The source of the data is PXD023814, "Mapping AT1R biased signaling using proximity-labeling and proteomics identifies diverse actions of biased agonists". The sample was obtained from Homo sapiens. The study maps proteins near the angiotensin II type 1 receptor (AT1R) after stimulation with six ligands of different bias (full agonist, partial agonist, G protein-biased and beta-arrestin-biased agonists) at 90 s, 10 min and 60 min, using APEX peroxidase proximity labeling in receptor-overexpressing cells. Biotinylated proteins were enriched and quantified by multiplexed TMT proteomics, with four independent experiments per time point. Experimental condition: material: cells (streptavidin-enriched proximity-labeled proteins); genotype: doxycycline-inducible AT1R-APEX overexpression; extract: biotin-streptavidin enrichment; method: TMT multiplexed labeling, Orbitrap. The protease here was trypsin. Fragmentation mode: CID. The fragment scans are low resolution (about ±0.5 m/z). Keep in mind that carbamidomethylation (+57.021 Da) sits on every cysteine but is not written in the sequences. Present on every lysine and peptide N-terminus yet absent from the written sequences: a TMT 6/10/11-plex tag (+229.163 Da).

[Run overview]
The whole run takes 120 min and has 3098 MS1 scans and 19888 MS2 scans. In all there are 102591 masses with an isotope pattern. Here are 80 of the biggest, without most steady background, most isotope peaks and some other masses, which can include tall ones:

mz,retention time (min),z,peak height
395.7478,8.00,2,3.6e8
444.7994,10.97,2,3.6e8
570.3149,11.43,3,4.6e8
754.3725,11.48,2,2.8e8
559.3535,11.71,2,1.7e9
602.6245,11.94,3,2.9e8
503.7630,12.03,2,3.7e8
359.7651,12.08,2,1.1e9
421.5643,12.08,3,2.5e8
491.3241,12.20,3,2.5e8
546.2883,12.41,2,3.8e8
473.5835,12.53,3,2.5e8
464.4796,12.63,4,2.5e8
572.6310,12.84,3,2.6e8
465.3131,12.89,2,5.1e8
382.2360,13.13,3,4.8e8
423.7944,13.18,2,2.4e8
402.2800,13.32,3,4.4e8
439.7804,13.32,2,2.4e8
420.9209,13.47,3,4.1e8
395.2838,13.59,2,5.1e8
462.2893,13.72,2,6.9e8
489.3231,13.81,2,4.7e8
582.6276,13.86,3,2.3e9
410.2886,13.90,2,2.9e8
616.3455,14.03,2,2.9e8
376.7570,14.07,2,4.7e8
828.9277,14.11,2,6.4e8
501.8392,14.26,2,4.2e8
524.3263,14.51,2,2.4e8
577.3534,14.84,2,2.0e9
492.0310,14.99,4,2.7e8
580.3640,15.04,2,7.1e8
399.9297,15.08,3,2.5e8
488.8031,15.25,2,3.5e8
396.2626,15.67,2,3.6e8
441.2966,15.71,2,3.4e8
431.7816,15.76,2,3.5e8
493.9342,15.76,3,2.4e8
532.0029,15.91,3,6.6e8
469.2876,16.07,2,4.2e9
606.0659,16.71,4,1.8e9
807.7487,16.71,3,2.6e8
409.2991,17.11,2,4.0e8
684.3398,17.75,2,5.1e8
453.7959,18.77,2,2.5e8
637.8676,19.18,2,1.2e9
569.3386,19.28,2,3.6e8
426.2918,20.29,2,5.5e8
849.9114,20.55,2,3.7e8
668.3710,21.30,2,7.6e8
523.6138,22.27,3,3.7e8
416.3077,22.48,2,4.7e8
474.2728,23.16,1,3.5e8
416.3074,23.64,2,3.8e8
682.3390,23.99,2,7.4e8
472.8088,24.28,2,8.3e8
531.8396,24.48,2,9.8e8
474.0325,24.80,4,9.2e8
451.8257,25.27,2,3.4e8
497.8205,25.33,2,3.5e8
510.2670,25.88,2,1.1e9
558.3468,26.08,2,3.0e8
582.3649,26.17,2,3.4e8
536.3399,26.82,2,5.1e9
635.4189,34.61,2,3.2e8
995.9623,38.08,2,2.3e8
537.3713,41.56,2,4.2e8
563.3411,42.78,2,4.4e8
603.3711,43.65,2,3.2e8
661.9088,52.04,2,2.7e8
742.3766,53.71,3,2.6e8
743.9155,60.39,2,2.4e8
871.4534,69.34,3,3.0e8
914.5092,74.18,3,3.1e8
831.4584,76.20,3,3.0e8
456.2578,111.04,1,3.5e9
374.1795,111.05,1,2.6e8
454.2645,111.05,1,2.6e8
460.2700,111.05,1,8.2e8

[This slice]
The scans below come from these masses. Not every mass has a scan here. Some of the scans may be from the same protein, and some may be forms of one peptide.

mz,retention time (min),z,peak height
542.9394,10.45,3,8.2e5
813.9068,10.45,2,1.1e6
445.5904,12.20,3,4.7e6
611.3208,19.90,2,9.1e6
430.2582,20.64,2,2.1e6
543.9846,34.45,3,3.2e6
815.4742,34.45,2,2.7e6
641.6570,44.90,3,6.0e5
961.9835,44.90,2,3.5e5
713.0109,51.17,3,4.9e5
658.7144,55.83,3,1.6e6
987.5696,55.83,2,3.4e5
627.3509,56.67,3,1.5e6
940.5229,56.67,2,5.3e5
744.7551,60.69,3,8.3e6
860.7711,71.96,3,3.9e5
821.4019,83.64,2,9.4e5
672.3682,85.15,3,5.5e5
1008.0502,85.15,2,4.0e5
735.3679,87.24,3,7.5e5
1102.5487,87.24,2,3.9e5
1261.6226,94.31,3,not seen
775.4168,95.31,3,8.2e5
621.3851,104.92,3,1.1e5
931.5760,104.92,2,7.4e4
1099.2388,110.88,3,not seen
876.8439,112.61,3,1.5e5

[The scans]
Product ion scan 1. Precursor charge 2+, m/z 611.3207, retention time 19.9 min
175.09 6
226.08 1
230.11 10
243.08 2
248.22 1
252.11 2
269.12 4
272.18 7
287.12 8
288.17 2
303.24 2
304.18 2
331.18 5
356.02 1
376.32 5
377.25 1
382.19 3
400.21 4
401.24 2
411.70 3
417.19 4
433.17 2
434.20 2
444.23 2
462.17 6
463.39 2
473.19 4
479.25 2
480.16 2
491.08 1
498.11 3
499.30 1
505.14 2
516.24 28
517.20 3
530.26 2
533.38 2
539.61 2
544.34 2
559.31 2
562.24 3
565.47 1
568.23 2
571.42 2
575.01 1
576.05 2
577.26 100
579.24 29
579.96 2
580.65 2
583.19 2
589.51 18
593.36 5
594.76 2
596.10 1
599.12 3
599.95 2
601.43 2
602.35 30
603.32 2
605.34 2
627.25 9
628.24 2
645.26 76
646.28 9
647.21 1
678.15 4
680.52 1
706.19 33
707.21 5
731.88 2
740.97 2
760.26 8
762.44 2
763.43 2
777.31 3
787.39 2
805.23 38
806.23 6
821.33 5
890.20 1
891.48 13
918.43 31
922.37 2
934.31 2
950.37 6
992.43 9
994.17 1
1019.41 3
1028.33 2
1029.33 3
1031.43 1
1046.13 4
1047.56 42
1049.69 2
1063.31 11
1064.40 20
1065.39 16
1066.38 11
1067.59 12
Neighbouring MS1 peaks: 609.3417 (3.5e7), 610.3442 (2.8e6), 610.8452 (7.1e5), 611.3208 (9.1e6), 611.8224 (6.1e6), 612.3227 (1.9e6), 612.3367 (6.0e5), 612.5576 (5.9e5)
Proposed peptide: TMDEVIER
Match confidence: very high
Explained peaks: 175.09 -> y1, 287.12 -> y2-NH3, 303.24 -> a1, 304.18 -> y2, 331.18 -> b1, 400.21 -> y3-NH3, 417.19 -> y3, 462.17 -> b2, 516.24 -> y4, 517.20 -> y4 iso1, 577.26 -> b3, 602.35 -> precursor-H2O++, 627.25 -> y5-H2O, 645.26 -> y5, 646.28 -> y5 iso1, 706.19 -> b4, 707.21 -> b4 iso1, 760.26 -> y6, 777.31 -> a5, 805.23 -> b5, 806.23 -> b5 iso1, 891.48 -> y7, 918.43 -> b6, 1029.33 -> b7-H2O, 1047.56 -> b7

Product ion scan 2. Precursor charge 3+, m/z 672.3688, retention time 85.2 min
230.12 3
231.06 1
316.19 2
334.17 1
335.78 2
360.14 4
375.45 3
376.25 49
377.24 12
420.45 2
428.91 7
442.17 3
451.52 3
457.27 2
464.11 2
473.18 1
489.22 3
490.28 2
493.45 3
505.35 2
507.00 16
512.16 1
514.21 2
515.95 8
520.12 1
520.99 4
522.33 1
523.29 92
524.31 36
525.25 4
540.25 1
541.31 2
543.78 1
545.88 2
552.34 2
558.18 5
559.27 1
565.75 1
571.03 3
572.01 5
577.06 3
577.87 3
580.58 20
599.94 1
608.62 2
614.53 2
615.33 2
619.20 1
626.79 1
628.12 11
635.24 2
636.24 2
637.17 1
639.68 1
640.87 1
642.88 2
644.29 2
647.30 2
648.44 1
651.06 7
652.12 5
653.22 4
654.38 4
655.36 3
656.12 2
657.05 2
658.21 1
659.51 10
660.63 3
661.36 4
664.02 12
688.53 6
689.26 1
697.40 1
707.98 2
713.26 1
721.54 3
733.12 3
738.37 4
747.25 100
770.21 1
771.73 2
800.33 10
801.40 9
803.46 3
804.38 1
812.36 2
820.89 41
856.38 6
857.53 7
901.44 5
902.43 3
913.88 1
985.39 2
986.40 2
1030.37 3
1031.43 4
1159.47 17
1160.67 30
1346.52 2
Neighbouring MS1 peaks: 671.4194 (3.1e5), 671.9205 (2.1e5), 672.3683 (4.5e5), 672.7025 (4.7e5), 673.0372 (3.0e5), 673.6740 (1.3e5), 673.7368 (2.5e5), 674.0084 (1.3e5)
Proposed peptide: LNTLETEEWFFK
Match confidence: very high
Explained peaks: 335.78 -> y3++, 376.25 -> y1, 377.24 -> y1 iso1, 442.17 -> b6-H2O++, 507.00 -> b7-H2O++, 515.95 -> b7++, 523.29 -> y2, 524.31 -> y2 iso1, 580.58 -> b8++, 664.02 -> y8-H2O++ or b9-H2O++, 747.25 -> b10++, 800.33 -> b5, 820.89 -> b11++, 856.38 -> y4, 901.44 -> b6, 902.43 -> b6 iso1, 1030.37 -> b7, 1159.47 -> b8

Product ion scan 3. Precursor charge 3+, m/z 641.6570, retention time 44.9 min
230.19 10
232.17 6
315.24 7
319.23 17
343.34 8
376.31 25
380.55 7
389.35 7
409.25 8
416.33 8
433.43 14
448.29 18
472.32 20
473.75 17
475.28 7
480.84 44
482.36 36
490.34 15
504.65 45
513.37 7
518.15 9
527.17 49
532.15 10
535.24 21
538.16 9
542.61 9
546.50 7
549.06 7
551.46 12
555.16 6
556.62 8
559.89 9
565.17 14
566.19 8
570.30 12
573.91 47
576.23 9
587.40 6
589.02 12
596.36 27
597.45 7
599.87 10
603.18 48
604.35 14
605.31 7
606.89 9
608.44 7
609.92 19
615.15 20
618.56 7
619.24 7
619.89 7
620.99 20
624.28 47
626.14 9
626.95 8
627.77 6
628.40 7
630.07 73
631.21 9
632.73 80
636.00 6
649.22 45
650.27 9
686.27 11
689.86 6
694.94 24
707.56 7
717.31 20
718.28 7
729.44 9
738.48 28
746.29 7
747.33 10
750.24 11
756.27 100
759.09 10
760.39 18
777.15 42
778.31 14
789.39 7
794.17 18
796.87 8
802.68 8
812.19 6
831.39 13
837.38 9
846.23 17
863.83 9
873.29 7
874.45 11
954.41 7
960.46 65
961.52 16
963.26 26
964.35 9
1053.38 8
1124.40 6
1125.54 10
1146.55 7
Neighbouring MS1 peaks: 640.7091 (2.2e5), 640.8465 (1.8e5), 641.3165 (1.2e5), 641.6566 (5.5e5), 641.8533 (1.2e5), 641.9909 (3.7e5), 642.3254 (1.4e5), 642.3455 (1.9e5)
Proposed peptide: IFINNEWQNSESGR
Match confidence: very high
Explained peaks: 232.17 -> y2, 315.24 -> a1, 480.84 -> b6++, 482.36 -> y8++, 490.34 -> b2, 518.15 -> y5-NH3, 535.24 -> y5, 573.91 -> b7++, 649.22 -> y6, 650.27 -> y6 iso1, 694.94 -> b9++, 717.31 -> b4 or y12++, 729.44 -> b10-H2O++, 738.48 -> b10++, 777.15 -> y7, 778.31 -> y7 iso1, 831.39 -> b5, 837.38 -> b12-H2O++, 846.23 -> b12++, 960.46 -> b6, 961.52 -> b6 iso1, 963.26 -> y8, 964.35 -> y8 iso1, 1146.55 -> b7

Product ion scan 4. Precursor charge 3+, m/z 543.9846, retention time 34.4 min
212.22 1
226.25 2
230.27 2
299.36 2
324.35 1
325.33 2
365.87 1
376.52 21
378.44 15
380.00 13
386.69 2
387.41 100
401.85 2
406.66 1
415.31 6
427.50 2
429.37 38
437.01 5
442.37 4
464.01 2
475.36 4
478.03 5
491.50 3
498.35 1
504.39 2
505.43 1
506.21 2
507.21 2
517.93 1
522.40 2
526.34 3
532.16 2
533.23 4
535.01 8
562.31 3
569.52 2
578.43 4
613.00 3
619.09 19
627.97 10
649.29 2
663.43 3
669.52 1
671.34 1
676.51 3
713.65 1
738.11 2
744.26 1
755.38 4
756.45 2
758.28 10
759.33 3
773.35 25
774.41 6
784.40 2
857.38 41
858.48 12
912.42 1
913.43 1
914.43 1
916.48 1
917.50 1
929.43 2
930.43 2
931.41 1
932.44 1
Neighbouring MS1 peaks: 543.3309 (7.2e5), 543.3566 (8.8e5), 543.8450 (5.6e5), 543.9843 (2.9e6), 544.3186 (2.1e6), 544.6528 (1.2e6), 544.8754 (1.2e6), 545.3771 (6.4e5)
Proposed peptide: ATMPQVPGGSVK
Match confidence: very high
Explained peaks: 378.44 -> y6-H2O++, 387.41 -> y6++, 429.37 -> b6++, 437.01 -> y7++, 475.36 -> y2, 533.23 -> b3, 535.01 -> b9++, 562.31 -> y3, 578.43 -> b10++, 619.09 -> y4 or b11-H2O++, 627.97 -> b11++, 676.51 -> y5, 755.38 -> y6-H2O, 756.45 -> y6-H2O iso1, 758.28 -> b5, 759.33 -> b5 iso1, 773.35 -> y6, 774.41 -> y6 iso1, 857.38 -> b6, 858.48 -> b6 iso1

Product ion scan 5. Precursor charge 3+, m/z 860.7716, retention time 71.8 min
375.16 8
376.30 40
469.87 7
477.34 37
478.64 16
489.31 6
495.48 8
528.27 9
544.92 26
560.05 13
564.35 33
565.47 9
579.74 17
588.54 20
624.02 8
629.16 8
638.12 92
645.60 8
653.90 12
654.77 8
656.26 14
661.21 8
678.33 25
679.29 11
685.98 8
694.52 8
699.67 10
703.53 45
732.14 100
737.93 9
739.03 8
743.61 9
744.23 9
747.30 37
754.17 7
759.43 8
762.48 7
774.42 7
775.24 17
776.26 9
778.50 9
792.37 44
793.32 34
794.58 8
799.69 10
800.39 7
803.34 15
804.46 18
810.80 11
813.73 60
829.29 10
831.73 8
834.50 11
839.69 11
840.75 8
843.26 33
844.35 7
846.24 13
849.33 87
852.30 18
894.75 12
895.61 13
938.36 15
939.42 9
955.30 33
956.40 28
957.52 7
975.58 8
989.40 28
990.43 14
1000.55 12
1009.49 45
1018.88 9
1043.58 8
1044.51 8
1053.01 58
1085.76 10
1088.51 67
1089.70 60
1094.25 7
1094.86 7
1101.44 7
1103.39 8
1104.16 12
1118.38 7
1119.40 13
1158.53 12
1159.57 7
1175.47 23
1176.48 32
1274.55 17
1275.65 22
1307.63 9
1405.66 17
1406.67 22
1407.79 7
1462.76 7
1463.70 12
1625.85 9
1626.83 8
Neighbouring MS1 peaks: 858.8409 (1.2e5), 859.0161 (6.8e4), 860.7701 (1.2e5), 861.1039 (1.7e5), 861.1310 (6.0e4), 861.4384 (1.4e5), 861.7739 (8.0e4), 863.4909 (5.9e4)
Proposed peptide: LGAGQFGEVWMGYYNNSTK
Match confidence: very high
Explained peaks: 376.30 -> y1, 477.34 -> y2, 528.27 -> b4, 544.92 -> b9++, 564.35 -> y3, 565.47 -> y3 iso1, 638.12 -> b10++, 653.90 -> y9++, 656.26 -> b5, 661.21 -> y4-NH3, 678.33 -> y4, 679.29 -> y4 iso1, 694.52 -> b11-H2O++, 703.53 -> b11++, 732.14 -> b12++, 747.30 -> y10++, 774.42 -> y5-H2O, 792.37 -> y5, 803.34 -> b6, 804.46 -> b13-H2O++, 813.73 -> b13++, 894.75 -> b14++, 938.36 -> y6-NH3, 939.42 -> y6-NH3 iso1, 955.30 -> y6, 989.40 -> b8, 990.43 -> b8 iso1, 1043.58 -> b17-H2O++, 1088.51 -> b9, 1101.44 -> y7-NH3, 1103.39 -> b18++, 1118.38 -> y7, 1119.40 -> y18++, 1158.53 -> y8-NH3, 1159.57 -> y8-NH3 iso1, 1175.47 -> y8, 1274.55 -> b10, 1405.66 -> b11, 1462.76 -> b12, 1625.85 -> b13, 1626.83 -> b13 iso1

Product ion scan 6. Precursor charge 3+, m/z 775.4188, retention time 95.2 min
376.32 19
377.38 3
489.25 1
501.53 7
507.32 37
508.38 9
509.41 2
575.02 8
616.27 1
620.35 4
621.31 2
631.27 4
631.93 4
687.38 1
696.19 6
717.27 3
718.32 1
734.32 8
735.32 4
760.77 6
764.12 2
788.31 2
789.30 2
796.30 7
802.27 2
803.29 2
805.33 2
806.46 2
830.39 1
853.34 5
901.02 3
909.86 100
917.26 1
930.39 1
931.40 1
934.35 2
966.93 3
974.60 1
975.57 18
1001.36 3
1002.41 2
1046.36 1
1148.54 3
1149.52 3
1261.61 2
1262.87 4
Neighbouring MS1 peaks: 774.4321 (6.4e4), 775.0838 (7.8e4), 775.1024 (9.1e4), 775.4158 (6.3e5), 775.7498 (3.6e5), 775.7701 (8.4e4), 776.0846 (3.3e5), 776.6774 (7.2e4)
Proposed peptide: PGTMSVQAFLEEANLMK
Match confidence: very high
Explained peaks: 376.32 -> y1, 377.38 -> y1 iso1, 507.32 -> y2, 508.38 -> y2 iso1, 575.02 -> b9++, 620.35 -> y3, 621.31 -> y3 iso1, 631.27 -> b10++, 734.32 -> y4, 735.32 -> y4 iso1, 805.33 -> y5, 909.86 -> b15++, 934.35 -> y6, 1001.36 -> b8, 1002.41 -> b8 iso1, 1148.54 -> b9, 1261.61 -> b10

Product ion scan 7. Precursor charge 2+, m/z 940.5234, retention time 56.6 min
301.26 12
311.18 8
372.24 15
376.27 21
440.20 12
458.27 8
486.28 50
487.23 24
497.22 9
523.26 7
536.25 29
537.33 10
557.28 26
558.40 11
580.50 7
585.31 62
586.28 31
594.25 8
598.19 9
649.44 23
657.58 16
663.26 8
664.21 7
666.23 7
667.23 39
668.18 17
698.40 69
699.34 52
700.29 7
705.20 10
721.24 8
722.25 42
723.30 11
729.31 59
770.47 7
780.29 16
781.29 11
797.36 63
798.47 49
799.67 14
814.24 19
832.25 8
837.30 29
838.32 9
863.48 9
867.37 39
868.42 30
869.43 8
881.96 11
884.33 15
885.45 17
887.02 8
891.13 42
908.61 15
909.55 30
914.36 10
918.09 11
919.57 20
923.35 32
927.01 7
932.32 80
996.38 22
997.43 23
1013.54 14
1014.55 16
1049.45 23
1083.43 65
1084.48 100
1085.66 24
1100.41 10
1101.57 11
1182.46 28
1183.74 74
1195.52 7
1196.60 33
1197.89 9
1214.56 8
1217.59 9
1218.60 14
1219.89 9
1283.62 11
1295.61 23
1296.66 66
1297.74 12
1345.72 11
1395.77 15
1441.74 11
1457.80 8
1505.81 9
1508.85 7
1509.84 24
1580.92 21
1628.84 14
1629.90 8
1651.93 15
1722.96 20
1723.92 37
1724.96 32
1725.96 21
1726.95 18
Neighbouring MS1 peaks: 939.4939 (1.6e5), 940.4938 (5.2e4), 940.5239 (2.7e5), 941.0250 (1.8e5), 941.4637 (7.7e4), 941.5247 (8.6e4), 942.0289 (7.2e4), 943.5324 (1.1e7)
Proposed peptide: AANVLVSESLMCK
Match confidence: very high
Explained peaks: 301.26 -> b1, 372.24 -> b2, 376.27 -> y1, 458.27 -> a3, 486.28 -> b3, 536.25 -> y2, 537.33 -> y2 iso1, 557.28 -> a4, 585.31 -> b4, 586.28 -> b4 iso1, 667.23 -> y3, 668.18 -> y3 iso1, 698.40 -> b5, 780.29 -> y4, 797.36 -> b6, 867.37 -> y5, 884.33 -> b7, 996.38 -> y6, 1013.54 -> b8, 1083.43 -> y7, 1100.41 -> b9, 1182.46 -> y8, 1195.52 -> b10-H2O, 1196.60 -> b10-NH3, 1295.61 -> y9, 1508.85 -> y11

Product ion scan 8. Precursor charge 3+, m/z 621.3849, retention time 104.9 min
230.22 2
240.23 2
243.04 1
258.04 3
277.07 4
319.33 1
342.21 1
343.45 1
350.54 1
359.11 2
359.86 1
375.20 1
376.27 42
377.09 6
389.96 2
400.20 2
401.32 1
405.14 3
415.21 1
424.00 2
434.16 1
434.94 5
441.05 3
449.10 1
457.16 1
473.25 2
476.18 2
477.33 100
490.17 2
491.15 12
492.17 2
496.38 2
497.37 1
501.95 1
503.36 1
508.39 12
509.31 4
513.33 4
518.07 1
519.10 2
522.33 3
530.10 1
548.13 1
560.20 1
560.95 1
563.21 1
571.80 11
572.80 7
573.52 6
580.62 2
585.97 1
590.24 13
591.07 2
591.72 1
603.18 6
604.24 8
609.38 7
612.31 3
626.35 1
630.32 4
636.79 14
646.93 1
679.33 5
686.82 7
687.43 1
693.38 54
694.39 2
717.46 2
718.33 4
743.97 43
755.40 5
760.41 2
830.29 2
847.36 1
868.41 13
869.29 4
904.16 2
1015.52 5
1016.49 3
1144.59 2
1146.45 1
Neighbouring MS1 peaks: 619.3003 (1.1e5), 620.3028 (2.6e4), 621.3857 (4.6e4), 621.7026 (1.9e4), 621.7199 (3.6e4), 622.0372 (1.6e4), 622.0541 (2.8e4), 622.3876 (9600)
Proposed peptide: VLALELFEQITK
Match confidence: very high
Explained peaks: 376.27 -> y1, 377.09 -> y1 iso1, 434.94 -> b6++, 477.33 -> y2, 508.39 -> b7++, 513.33 -> b3, 590.24 -> y3, 591.07 -> y3 iso1, 636.79 -> b9++, 693.38 -> b10++, 718.33 -> y4, 743.97 -> b11++, 755.40 -> b5, 868.41 -> b6, 869.29 -> b6 iso1, 1015.52 -> b7, 1016.49 -> b7 iso1

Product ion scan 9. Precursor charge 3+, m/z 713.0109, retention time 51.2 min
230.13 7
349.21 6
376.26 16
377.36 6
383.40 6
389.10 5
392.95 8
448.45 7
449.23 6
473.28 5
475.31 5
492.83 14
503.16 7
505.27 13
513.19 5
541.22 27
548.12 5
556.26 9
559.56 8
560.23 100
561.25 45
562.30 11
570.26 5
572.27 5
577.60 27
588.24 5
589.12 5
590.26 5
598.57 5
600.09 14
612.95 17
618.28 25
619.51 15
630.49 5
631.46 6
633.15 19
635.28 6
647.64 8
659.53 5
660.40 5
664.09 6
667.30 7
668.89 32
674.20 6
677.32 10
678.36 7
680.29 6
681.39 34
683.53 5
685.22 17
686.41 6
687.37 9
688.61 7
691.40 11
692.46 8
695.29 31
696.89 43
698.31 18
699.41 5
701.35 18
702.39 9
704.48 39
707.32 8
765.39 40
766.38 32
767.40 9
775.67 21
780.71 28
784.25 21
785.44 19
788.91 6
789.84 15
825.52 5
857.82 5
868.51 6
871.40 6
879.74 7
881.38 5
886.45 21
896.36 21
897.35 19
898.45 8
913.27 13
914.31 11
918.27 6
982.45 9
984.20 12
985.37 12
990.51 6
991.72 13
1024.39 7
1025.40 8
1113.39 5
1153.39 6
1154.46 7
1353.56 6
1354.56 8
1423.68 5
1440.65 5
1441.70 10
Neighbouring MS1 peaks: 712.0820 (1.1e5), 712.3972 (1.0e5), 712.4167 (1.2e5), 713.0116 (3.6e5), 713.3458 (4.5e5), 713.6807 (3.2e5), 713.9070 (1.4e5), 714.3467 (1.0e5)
Proposed peptide: FQLFMQEAESHPQCR
Match confidence: very high
Explained peaks: 492.83 -> y8++, 505.27 -> b2, 560.23 -> y4, 561.25 -> y4 iso1, 577.60 -> b7++, 612.95 -> b8++, 618.28 -> b3, 677.32 -> b9++, 680.29 -> y5-NH3, 707.32 -> precursor-H2O+++, 765.39 -> b4, 784.25 -> y6, 789.84 -> b11++, 896.36 -> b5, 913.27 -> y7, 982.45 -> b14++, 984.20 -> y8, 1024.39 -> b6, 1113.39 -> y9, 1153.39 -> b7, 1353.56 -> b9, 1440.65 -> b10

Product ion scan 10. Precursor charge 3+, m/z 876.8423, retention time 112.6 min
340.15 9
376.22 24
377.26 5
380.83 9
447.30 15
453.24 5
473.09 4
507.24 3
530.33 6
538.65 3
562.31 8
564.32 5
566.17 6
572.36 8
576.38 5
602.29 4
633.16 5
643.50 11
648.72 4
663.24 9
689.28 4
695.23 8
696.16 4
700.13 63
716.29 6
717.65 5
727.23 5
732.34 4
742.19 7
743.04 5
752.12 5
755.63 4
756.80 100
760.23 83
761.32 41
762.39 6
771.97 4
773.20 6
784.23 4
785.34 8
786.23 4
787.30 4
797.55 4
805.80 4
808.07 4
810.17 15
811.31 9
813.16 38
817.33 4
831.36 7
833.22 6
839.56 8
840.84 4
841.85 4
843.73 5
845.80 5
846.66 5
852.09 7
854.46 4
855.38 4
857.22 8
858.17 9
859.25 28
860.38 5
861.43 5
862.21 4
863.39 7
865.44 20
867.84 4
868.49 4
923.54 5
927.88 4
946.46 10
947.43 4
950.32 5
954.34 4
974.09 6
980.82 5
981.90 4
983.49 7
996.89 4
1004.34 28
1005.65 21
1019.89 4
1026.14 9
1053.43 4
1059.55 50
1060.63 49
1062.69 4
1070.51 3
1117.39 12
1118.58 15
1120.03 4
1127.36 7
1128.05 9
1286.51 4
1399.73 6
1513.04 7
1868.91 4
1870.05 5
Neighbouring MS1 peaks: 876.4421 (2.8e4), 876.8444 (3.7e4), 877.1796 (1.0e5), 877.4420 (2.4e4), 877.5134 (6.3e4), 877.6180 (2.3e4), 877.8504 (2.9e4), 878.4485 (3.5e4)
Proposed peptide: LLFITEIPELILEDPSEAK
Match confidence: very high
Explained peaks: 376.22 -> y1, 377.26 -> y1 iso1, 380.83 -> y5++, 447.30 -> y2, 576.38 -> y3, 643.50 -> b9++, 663.24 -> y4, 700.13 -> b10++, 716.29 -> b4, 756.80 -> b11++, 760.23 -> y5, 761.32 -> y5 iso1, 785.34 -> y12++, 813.16 -> b12++, 817.33 -> b5, 857.22 -> y6-H2O, 946.46 -> b6, 947.43 -> b6 iso1, 983.49 -> b15++, 1004.34 -> y7, 1059.55 -> b7, 1117.39 -> y8, 1118.58 -> b18-H2O++ or b18-NH3++, 1868.91 -> b14, 1870.05 -> b14 iso1

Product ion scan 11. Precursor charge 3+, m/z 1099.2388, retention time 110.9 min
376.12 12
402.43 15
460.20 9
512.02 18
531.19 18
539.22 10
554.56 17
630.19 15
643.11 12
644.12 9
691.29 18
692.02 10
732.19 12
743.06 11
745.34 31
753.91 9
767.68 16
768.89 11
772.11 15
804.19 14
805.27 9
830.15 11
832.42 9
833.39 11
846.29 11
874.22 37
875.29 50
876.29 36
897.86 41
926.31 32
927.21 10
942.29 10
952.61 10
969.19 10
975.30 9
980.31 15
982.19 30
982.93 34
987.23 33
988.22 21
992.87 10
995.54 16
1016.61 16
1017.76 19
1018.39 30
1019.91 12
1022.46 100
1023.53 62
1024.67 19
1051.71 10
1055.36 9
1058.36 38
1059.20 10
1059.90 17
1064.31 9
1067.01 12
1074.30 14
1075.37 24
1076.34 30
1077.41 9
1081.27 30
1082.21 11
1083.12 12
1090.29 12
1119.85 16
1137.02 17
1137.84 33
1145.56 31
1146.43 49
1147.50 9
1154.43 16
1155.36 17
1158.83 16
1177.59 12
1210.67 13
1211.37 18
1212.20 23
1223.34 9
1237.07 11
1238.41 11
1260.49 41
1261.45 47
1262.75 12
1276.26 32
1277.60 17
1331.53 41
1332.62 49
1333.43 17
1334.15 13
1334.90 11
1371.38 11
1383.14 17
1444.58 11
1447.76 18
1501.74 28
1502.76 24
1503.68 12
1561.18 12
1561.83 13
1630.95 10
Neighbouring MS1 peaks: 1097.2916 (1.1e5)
Proposed peptide: N(deam)PIHLAFPGPLFMEGLADSALEDVENLR
Match confidence: high
Explained peaks: 531.19 -> y4, 630.19 -> y5, 745.34 -> y6, 833.39 -> b13++, 874.22 -> y7, 897.86 -> b14++, 926.31 -> b15++, 982.93 -> b16++, 987.23 -> y8, 988.22 -> y8 iso1, 1018.39 -> b17++, 1058.36 -> y9, 1059.20 -> y9 iso1, 1059.90 -> y19++, 1076.34 -> b18++, 1119.85 -> b19++, 1137.02 -> y21++, 1145.56 -> y10, 1155.36 -> b20++, 1177.59 -> b9, 1210.67 -> y22++, 1260.49 -> y11, 1276.26 -> b22++, 1331.53 -> y12, 1371.38 -> y25++, 1383.14 -> b24++, 1444.58 -> y13, 1447.76 -> b25++, 1501.74 -> y14, 1502.76 -> y14 iso1, 1561.18 -> b27++

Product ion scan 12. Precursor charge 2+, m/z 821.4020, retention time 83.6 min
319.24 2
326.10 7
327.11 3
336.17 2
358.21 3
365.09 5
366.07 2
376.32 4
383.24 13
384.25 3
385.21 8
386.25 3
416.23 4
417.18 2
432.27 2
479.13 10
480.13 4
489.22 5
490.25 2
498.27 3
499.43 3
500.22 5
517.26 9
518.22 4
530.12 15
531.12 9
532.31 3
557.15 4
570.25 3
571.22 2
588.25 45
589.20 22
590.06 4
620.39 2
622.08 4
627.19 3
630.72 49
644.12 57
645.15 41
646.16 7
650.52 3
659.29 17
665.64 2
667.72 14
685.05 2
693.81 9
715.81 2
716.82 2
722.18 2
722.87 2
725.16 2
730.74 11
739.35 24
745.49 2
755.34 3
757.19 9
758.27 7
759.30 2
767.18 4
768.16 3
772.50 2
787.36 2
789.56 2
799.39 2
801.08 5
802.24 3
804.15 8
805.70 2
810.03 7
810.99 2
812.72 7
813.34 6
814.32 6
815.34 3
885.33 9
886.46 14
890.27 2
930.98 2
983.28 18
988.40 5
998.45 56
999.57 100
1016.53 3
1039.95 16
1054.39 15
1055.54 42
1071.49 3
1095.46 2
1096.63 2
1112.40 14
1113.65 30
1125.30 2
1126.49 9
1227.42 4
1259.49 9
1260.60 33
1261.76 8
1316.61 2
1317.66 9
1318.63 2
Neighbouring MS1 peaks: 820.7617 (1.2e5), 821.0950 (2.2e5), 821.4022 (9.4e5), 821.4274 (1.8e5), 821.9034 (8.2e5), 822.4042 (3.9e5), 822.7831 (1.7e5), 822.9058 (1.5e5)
Proposed peptide: WTAPEAINFGCF
Match confidence: very high
Explained peaks: 326.10 -> y2, 365.09 -> y3-H2O, 383.24 -> y3, 384.25 -> y3 iso1, 416.23 -> b1, 489.22 -> a2, 517.26 -> b2, 518.22 -> b2 iso1, 530.12 -> y4, 570.25 -> b3-H2O, 588.25 -> b3, 589.20 -> b3 iso1, 627.19 -> y5-NH3, 644.12 -> y5, 757.19 -> y6, 814.32 -> b5, 815.34 -> b5 iso1, 885.33 -> b6, 998.45 -> b7, 1054.39 -> y9, 1095.46 -> b8-NH3, 1112.40 -> b8, 1259.49 -> b9, 1316.61 -> b10

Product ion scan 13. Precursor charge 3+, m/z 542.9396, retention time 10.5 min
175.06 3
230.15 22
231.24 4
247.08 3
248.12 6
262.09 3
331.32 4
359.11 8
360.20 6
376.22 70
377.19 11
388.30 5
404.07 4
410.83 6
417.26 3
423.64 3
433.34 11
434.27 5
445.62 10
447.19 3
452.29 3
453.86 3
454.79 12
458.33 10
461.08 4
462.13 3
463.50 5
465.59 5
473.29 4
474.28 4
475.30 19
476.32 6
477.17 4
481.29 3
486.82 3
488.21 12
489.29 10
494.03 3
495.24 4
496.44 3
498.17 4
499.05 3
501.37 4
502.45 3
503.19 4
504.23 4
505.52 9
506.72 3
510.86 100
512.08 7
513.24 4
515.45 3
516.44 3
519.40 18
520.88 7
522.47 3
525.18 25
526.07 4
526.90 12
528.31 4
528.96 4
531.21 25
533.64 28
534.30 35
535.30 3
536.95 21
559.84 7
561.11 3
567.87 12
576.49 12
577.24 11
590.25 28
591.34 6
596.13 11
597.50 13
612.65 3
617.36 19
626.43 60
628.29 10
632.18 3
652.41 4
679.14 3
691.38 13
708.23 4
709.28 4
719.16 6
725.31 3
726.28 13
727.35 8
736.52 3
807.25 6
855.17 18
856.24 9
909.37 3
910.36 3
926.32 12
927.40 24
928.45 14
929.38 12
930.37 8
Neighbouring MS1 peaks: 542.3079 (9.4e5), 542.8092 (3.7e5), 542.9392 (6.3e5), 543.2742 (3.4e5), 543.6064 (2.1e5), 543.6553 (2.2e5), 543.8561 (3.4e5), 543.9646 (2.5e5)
Proposed peptide: DSSCQTEDVK
Match confidence: very high
Explained peaks: 359.11 -> y1-NH3, 376.22 -> y1, 377.19 -> y1 iso1, 445.62 -> b6-H2O++, 454.79 -> b6++, 458.33 -> y2-NH3, 475.30 -> y2, 476.32 -> y2 iso1, 519.40 -> b7++ or b3, 536.95 -> precursor-H2O+++, 567.87 -> b8-H2O++, 590.25 -> y3, 591.34 -> y3 iso1, 617.36 -> b9-H2O++, 626.43 -> b9++, 807.25 -> b5

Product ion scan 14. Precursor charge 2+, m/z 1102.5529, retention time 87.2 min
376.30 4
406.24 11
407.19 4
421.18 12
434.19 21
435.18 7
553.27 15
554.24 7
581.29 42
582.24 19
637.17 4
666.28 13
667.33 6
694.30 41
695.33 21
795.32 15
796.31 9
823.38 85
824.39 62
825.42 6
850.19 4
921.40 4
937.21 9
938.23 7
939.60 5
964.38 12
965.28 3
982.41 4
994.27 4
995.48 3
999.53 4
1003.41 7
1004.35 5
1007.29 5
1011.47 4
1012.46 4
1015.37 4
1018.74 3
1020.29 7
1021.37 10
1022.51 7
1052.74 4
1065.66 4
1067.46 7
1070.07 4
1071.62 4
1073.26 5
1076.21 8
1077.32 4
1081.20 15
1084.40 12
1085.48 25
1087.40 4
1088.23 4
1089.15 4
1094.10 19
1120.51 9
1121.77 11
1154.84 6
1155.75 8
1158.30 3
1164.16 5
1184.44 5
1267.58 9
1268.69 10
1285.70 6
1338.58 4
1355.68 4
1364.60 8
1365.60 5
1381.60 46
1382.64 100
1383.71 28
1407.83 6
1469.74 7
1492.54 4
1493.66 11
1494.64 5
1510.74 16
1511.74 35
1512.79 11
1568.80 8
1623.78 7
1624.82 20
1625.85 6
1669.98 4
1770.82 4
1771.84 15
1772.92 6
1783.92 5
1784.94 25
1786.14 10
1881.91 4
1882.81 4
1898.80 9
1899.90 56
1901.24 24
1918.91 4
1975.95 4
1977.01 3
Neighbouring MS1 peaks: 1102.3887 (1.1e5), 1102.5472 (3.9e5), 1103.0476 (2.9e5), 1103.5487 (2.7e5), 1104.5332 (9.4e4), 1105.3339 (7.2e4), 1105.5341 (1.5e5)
Proposed peptide: GFFIEPTVFSNVTDDMR
Match confidence: very high
Explained peaks: 406.24 -> a2, 421.18 -> y3, 434.19 -> b2, 435.18 -> b2 iso1, 553.27 -> a3, 581.29 -> b3, 582.24 -> b3 iso1, 637.17 -> y5, 666.28 -> a4, 694.30 -> b4, 695.33 -> b4 iso1, 795.32 -> a5, 823.38 -> b5, 850.19 -> y7, 937.21 -> y8, 1003.41 -> b7-H2O, 1004.35 -> b7-H2O iso1, 1021.37 -> b7, 1022.51 -> b7 iso1, 1067.46 -> y9-NH3, 1084.40 -> y9, 1120.51 -> b8, 1267.58 -> b9, 1364.60 -> y12-NH3, 1365.60 -> y12-NH3 iso1, 1381.60 -> y12, 1492.54 -> y13-H2O, 1493.66 -> y13-NH3, 1494.64 -> y13-NH3 iso1, 1510.74 -> y13, 1623.78 -> y14, 1770.82 -> y15, 1783.92 -> b14, 1881.91 -> b15-NH3, 1882.81 -> b15-NH3 iso1, 1898.80 -> b15

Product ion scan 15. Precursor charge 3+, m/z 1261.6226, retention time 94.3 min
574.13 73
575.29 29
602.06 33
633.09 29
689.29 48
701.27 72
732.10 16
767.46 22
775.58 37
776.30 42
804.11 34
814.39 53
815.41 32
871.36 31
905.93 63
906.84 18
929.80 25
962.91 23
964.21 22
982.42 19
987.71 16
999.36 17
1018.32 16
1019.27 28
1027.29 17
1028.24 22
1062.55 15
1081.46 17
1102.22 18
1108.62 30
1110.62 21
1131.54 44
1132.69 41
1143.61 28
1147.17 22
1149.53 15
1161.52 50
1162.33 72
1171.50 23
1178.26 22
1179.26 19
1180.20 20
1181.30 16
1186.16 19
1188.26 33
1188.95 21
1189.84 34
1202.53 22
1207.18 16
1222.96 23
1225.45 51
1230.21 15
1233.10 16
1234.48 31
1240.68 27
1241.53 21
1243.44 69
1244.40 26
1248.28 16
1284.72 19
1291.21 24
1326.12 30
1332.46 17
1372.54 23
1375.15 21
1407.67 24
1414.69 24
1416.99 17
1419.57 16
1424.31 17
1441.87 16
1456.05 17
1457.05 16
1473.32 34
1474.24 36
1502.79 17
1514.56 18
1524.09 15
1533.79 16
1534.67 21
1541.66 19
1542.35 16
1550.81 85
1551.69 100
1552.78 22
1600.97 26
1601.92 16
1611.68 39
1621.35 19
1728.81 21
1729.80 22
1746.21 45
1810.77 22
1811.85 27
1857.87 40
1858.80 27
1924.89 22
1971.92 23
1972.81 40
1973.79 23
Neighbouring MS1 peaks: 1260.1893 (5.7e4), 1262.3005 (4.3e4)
Proposed peptide: LCVVLGPYGPEWQENPYPFQCTIDDPTK via the M+1 peak
Match confidence: low
Runners-up: LCVVLGPYGPEWQ(deam)ENPYPFQCTIDDPTK, very low; LCVVLGPYGPEWQEN(deam)PYPFQCTIDDPTK, very low
Explained peaks for the leading candidate: 574.13 -> y3, 575.29 -> y3 iso1, 602.06 -> b3, 689.29 -> y4, 701.27 -> b4, 804.11 -> y5, 814.39 -> b5, 815.41 -> b5 iso1, 871.36 -> b6, 905.93 -> y13++, 929.80 -> b14++, 962.91 -> y14++, 1018.32 -> y7, 1027.29 -> y15++, 1131.54 -> b8, 1326.12 -> y20++, 1407.67 -> y21++, 1414.69 -> b11, 1456.05 -> y22++, 1550.81 -> y11, 1551.69 -> y11 iso1, 1728.81 -> b13, 1729.80 -> b13 iso1, 1810.77 -> y13, 1811.85 -> y13 iso1, 1857.87 -> b14, 1858.80 -> b14 iso1, 1924.89 -> y14, 1971.92 -> b15

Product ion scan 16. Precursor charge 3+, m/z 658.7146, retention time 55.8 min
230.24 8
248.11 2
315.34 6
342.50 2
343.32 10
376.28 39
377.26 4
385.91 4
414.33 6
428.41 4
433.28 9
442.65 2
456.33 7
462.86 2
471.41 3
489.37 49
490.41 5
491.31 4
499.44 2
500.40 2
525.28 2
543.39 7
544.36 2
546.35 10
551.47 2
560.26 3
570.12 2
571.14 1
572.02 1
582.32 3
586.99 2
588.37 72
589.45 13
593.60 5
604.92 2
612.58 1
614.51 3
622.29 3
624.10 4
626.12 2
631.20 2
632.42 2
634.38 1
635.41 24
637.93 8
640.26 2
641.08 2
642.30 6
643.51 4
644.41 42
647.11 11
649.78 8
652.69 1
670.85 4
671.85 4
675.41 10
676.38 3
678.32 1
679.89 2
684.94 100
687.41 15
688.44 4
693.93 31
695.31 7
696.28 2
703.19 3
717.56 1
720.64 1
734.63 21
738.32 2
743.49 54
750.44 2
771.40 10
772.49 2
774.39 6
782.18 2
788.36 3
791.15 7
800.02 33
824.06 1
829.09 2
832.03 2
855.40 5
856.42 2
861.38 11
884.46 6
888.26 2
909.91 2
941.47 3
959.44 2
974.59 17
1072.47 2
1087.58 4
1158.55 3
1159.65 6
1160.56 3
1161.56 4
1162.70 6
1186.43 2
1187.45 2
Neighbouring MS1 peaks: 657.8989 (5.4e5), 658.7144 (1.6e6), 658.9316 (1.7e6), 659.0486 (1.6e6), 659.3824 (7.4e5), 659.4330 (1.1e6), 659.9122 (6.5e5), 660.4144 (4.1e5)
Proposed peptide: IAPALCCGNTVVIK
Match confidence: very high
Explained peaks: 315.34 -> a1, 343.32 -> b1, 376.28 -> y1, 377.26 -> y1 iso1, 414.33 -> b2, 489.37 -> y2, 490.41 -> y2 iso1, 582.32 -> b4, 588.37 -> y3, 589.45 -> y3 iso1, 635.41 -> b10-H2O++, 644.41 -> b10++, 684.94 -> b11-H2O++, 687.41 -> y4, 688.44 -> y4 iso1, 693.93 -> b11++, 734.63 -> b12-H2O++, 743.49 -> b12++, 771.40 -> y5-NH3, 772.49 -> y5-NH3 iso1, 800.02 -> b13++, 855.40 -> b6, 856.42 -> b6 iso1, 1072.47 -> b8

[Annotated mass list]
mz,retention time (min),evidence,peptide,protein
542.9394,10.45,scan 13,DSSCQTEDVK,NHSL1
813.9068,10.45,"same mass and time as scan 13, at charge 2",DSSCQTEDVK,NHSL1
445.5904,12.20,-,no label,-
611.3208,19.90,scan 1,TMDEVIER,ALDH1A2
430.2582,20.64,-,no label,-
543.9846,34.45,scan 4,ATMPQVPGGSVK,NHSL1
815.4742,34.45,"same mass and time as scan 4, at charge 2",ATMPQVPGGSVK,NHSL1
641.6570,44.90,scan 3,IFINNEWQNSESGR,ALDH1A2
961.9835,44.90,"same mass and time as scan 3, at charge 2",IFINNEWQNSESGR,ALDH1A2
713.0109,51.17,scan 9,FQLFMQEAESHPQCR,ARHGEF11
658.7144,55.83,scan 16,IAPALCCGNTVVIK,ALDH1A2
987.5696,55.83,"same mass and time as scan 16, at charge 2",IAPALCCGNTVVIK,ALDH1A2
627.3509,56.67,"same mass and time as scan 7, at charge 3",AANVLVSESLMCK,LYN
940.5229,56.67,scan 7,AANVLVSESLMCK,LYN
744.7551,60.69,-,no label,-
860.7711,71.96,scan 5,LGAGQFGEVWMGYYNNSTK,LYN
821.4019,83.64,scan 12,WTAPEAINFGCF,LYN
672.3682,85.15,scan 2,LNTLETEEWFFK,LYN
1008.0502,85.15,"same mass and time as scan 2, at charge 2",LNTLETEEWFFK,LYN
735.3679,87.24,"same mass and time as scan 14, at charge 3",GFFIEPTVFSNVTDDMR,ALDH1A2
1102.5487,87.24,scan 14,GFFIEPTVFSNVTDDMR,ALDH1A2
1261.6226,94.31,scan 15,LCVVLGPYGPEWQENPYPFQCTIDDPTK via the M+1 peak (modification uncertain),SNX18
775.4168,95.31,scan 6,PGTMSVQAFLEEANLMK,LYN
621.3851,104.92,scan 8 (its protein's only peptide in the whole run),VLALELFEQITK,EIF2AK2 (rests on one peptide)
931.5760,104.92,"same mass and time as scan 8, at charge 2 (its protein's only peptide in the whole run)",VLALELFEQITK,EIF2AK2 (rests on one peptide)
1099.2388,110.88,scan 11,N(deam)PIHLAFPGPLFMEGLADSALEDVENLR,ARHGEF11
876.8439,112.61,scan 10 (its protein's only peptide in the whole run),LLFITEIPELILEDPSEAK,SMG7 (rests on one peptide)

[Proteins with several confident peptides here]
- Scans 1, 3, 14 and 16: 4 peptides of Retinal dehydrogenase 2 (ALDH1A2, O94788). These scans cover residues 40-53, 197-210, 396-412 and 430-437 of its 518 residues.
- Scans 2, 5, 6, 7 and 12: 5 peptides of Tyrosine-protein kinase Lyn (LYN, P07948). These scans cover residues 121-132, 253-271, 279-295, 370-382 and 409-420 of its 512 residues.
- Scans 4 and 13: 2 peptides of NHS-like protein 1 (NHSL1, Q5SYE7). These scans cover residues 265-274 and 826-837 of its 1610 residues.
- Scans 9 and 11: 2 peptides of Rho guanine nucleotide exchange factor 11 (ARHGEF11, O15085). These scans cover residues 853-867 and 1182-1209 of its 1522 residues.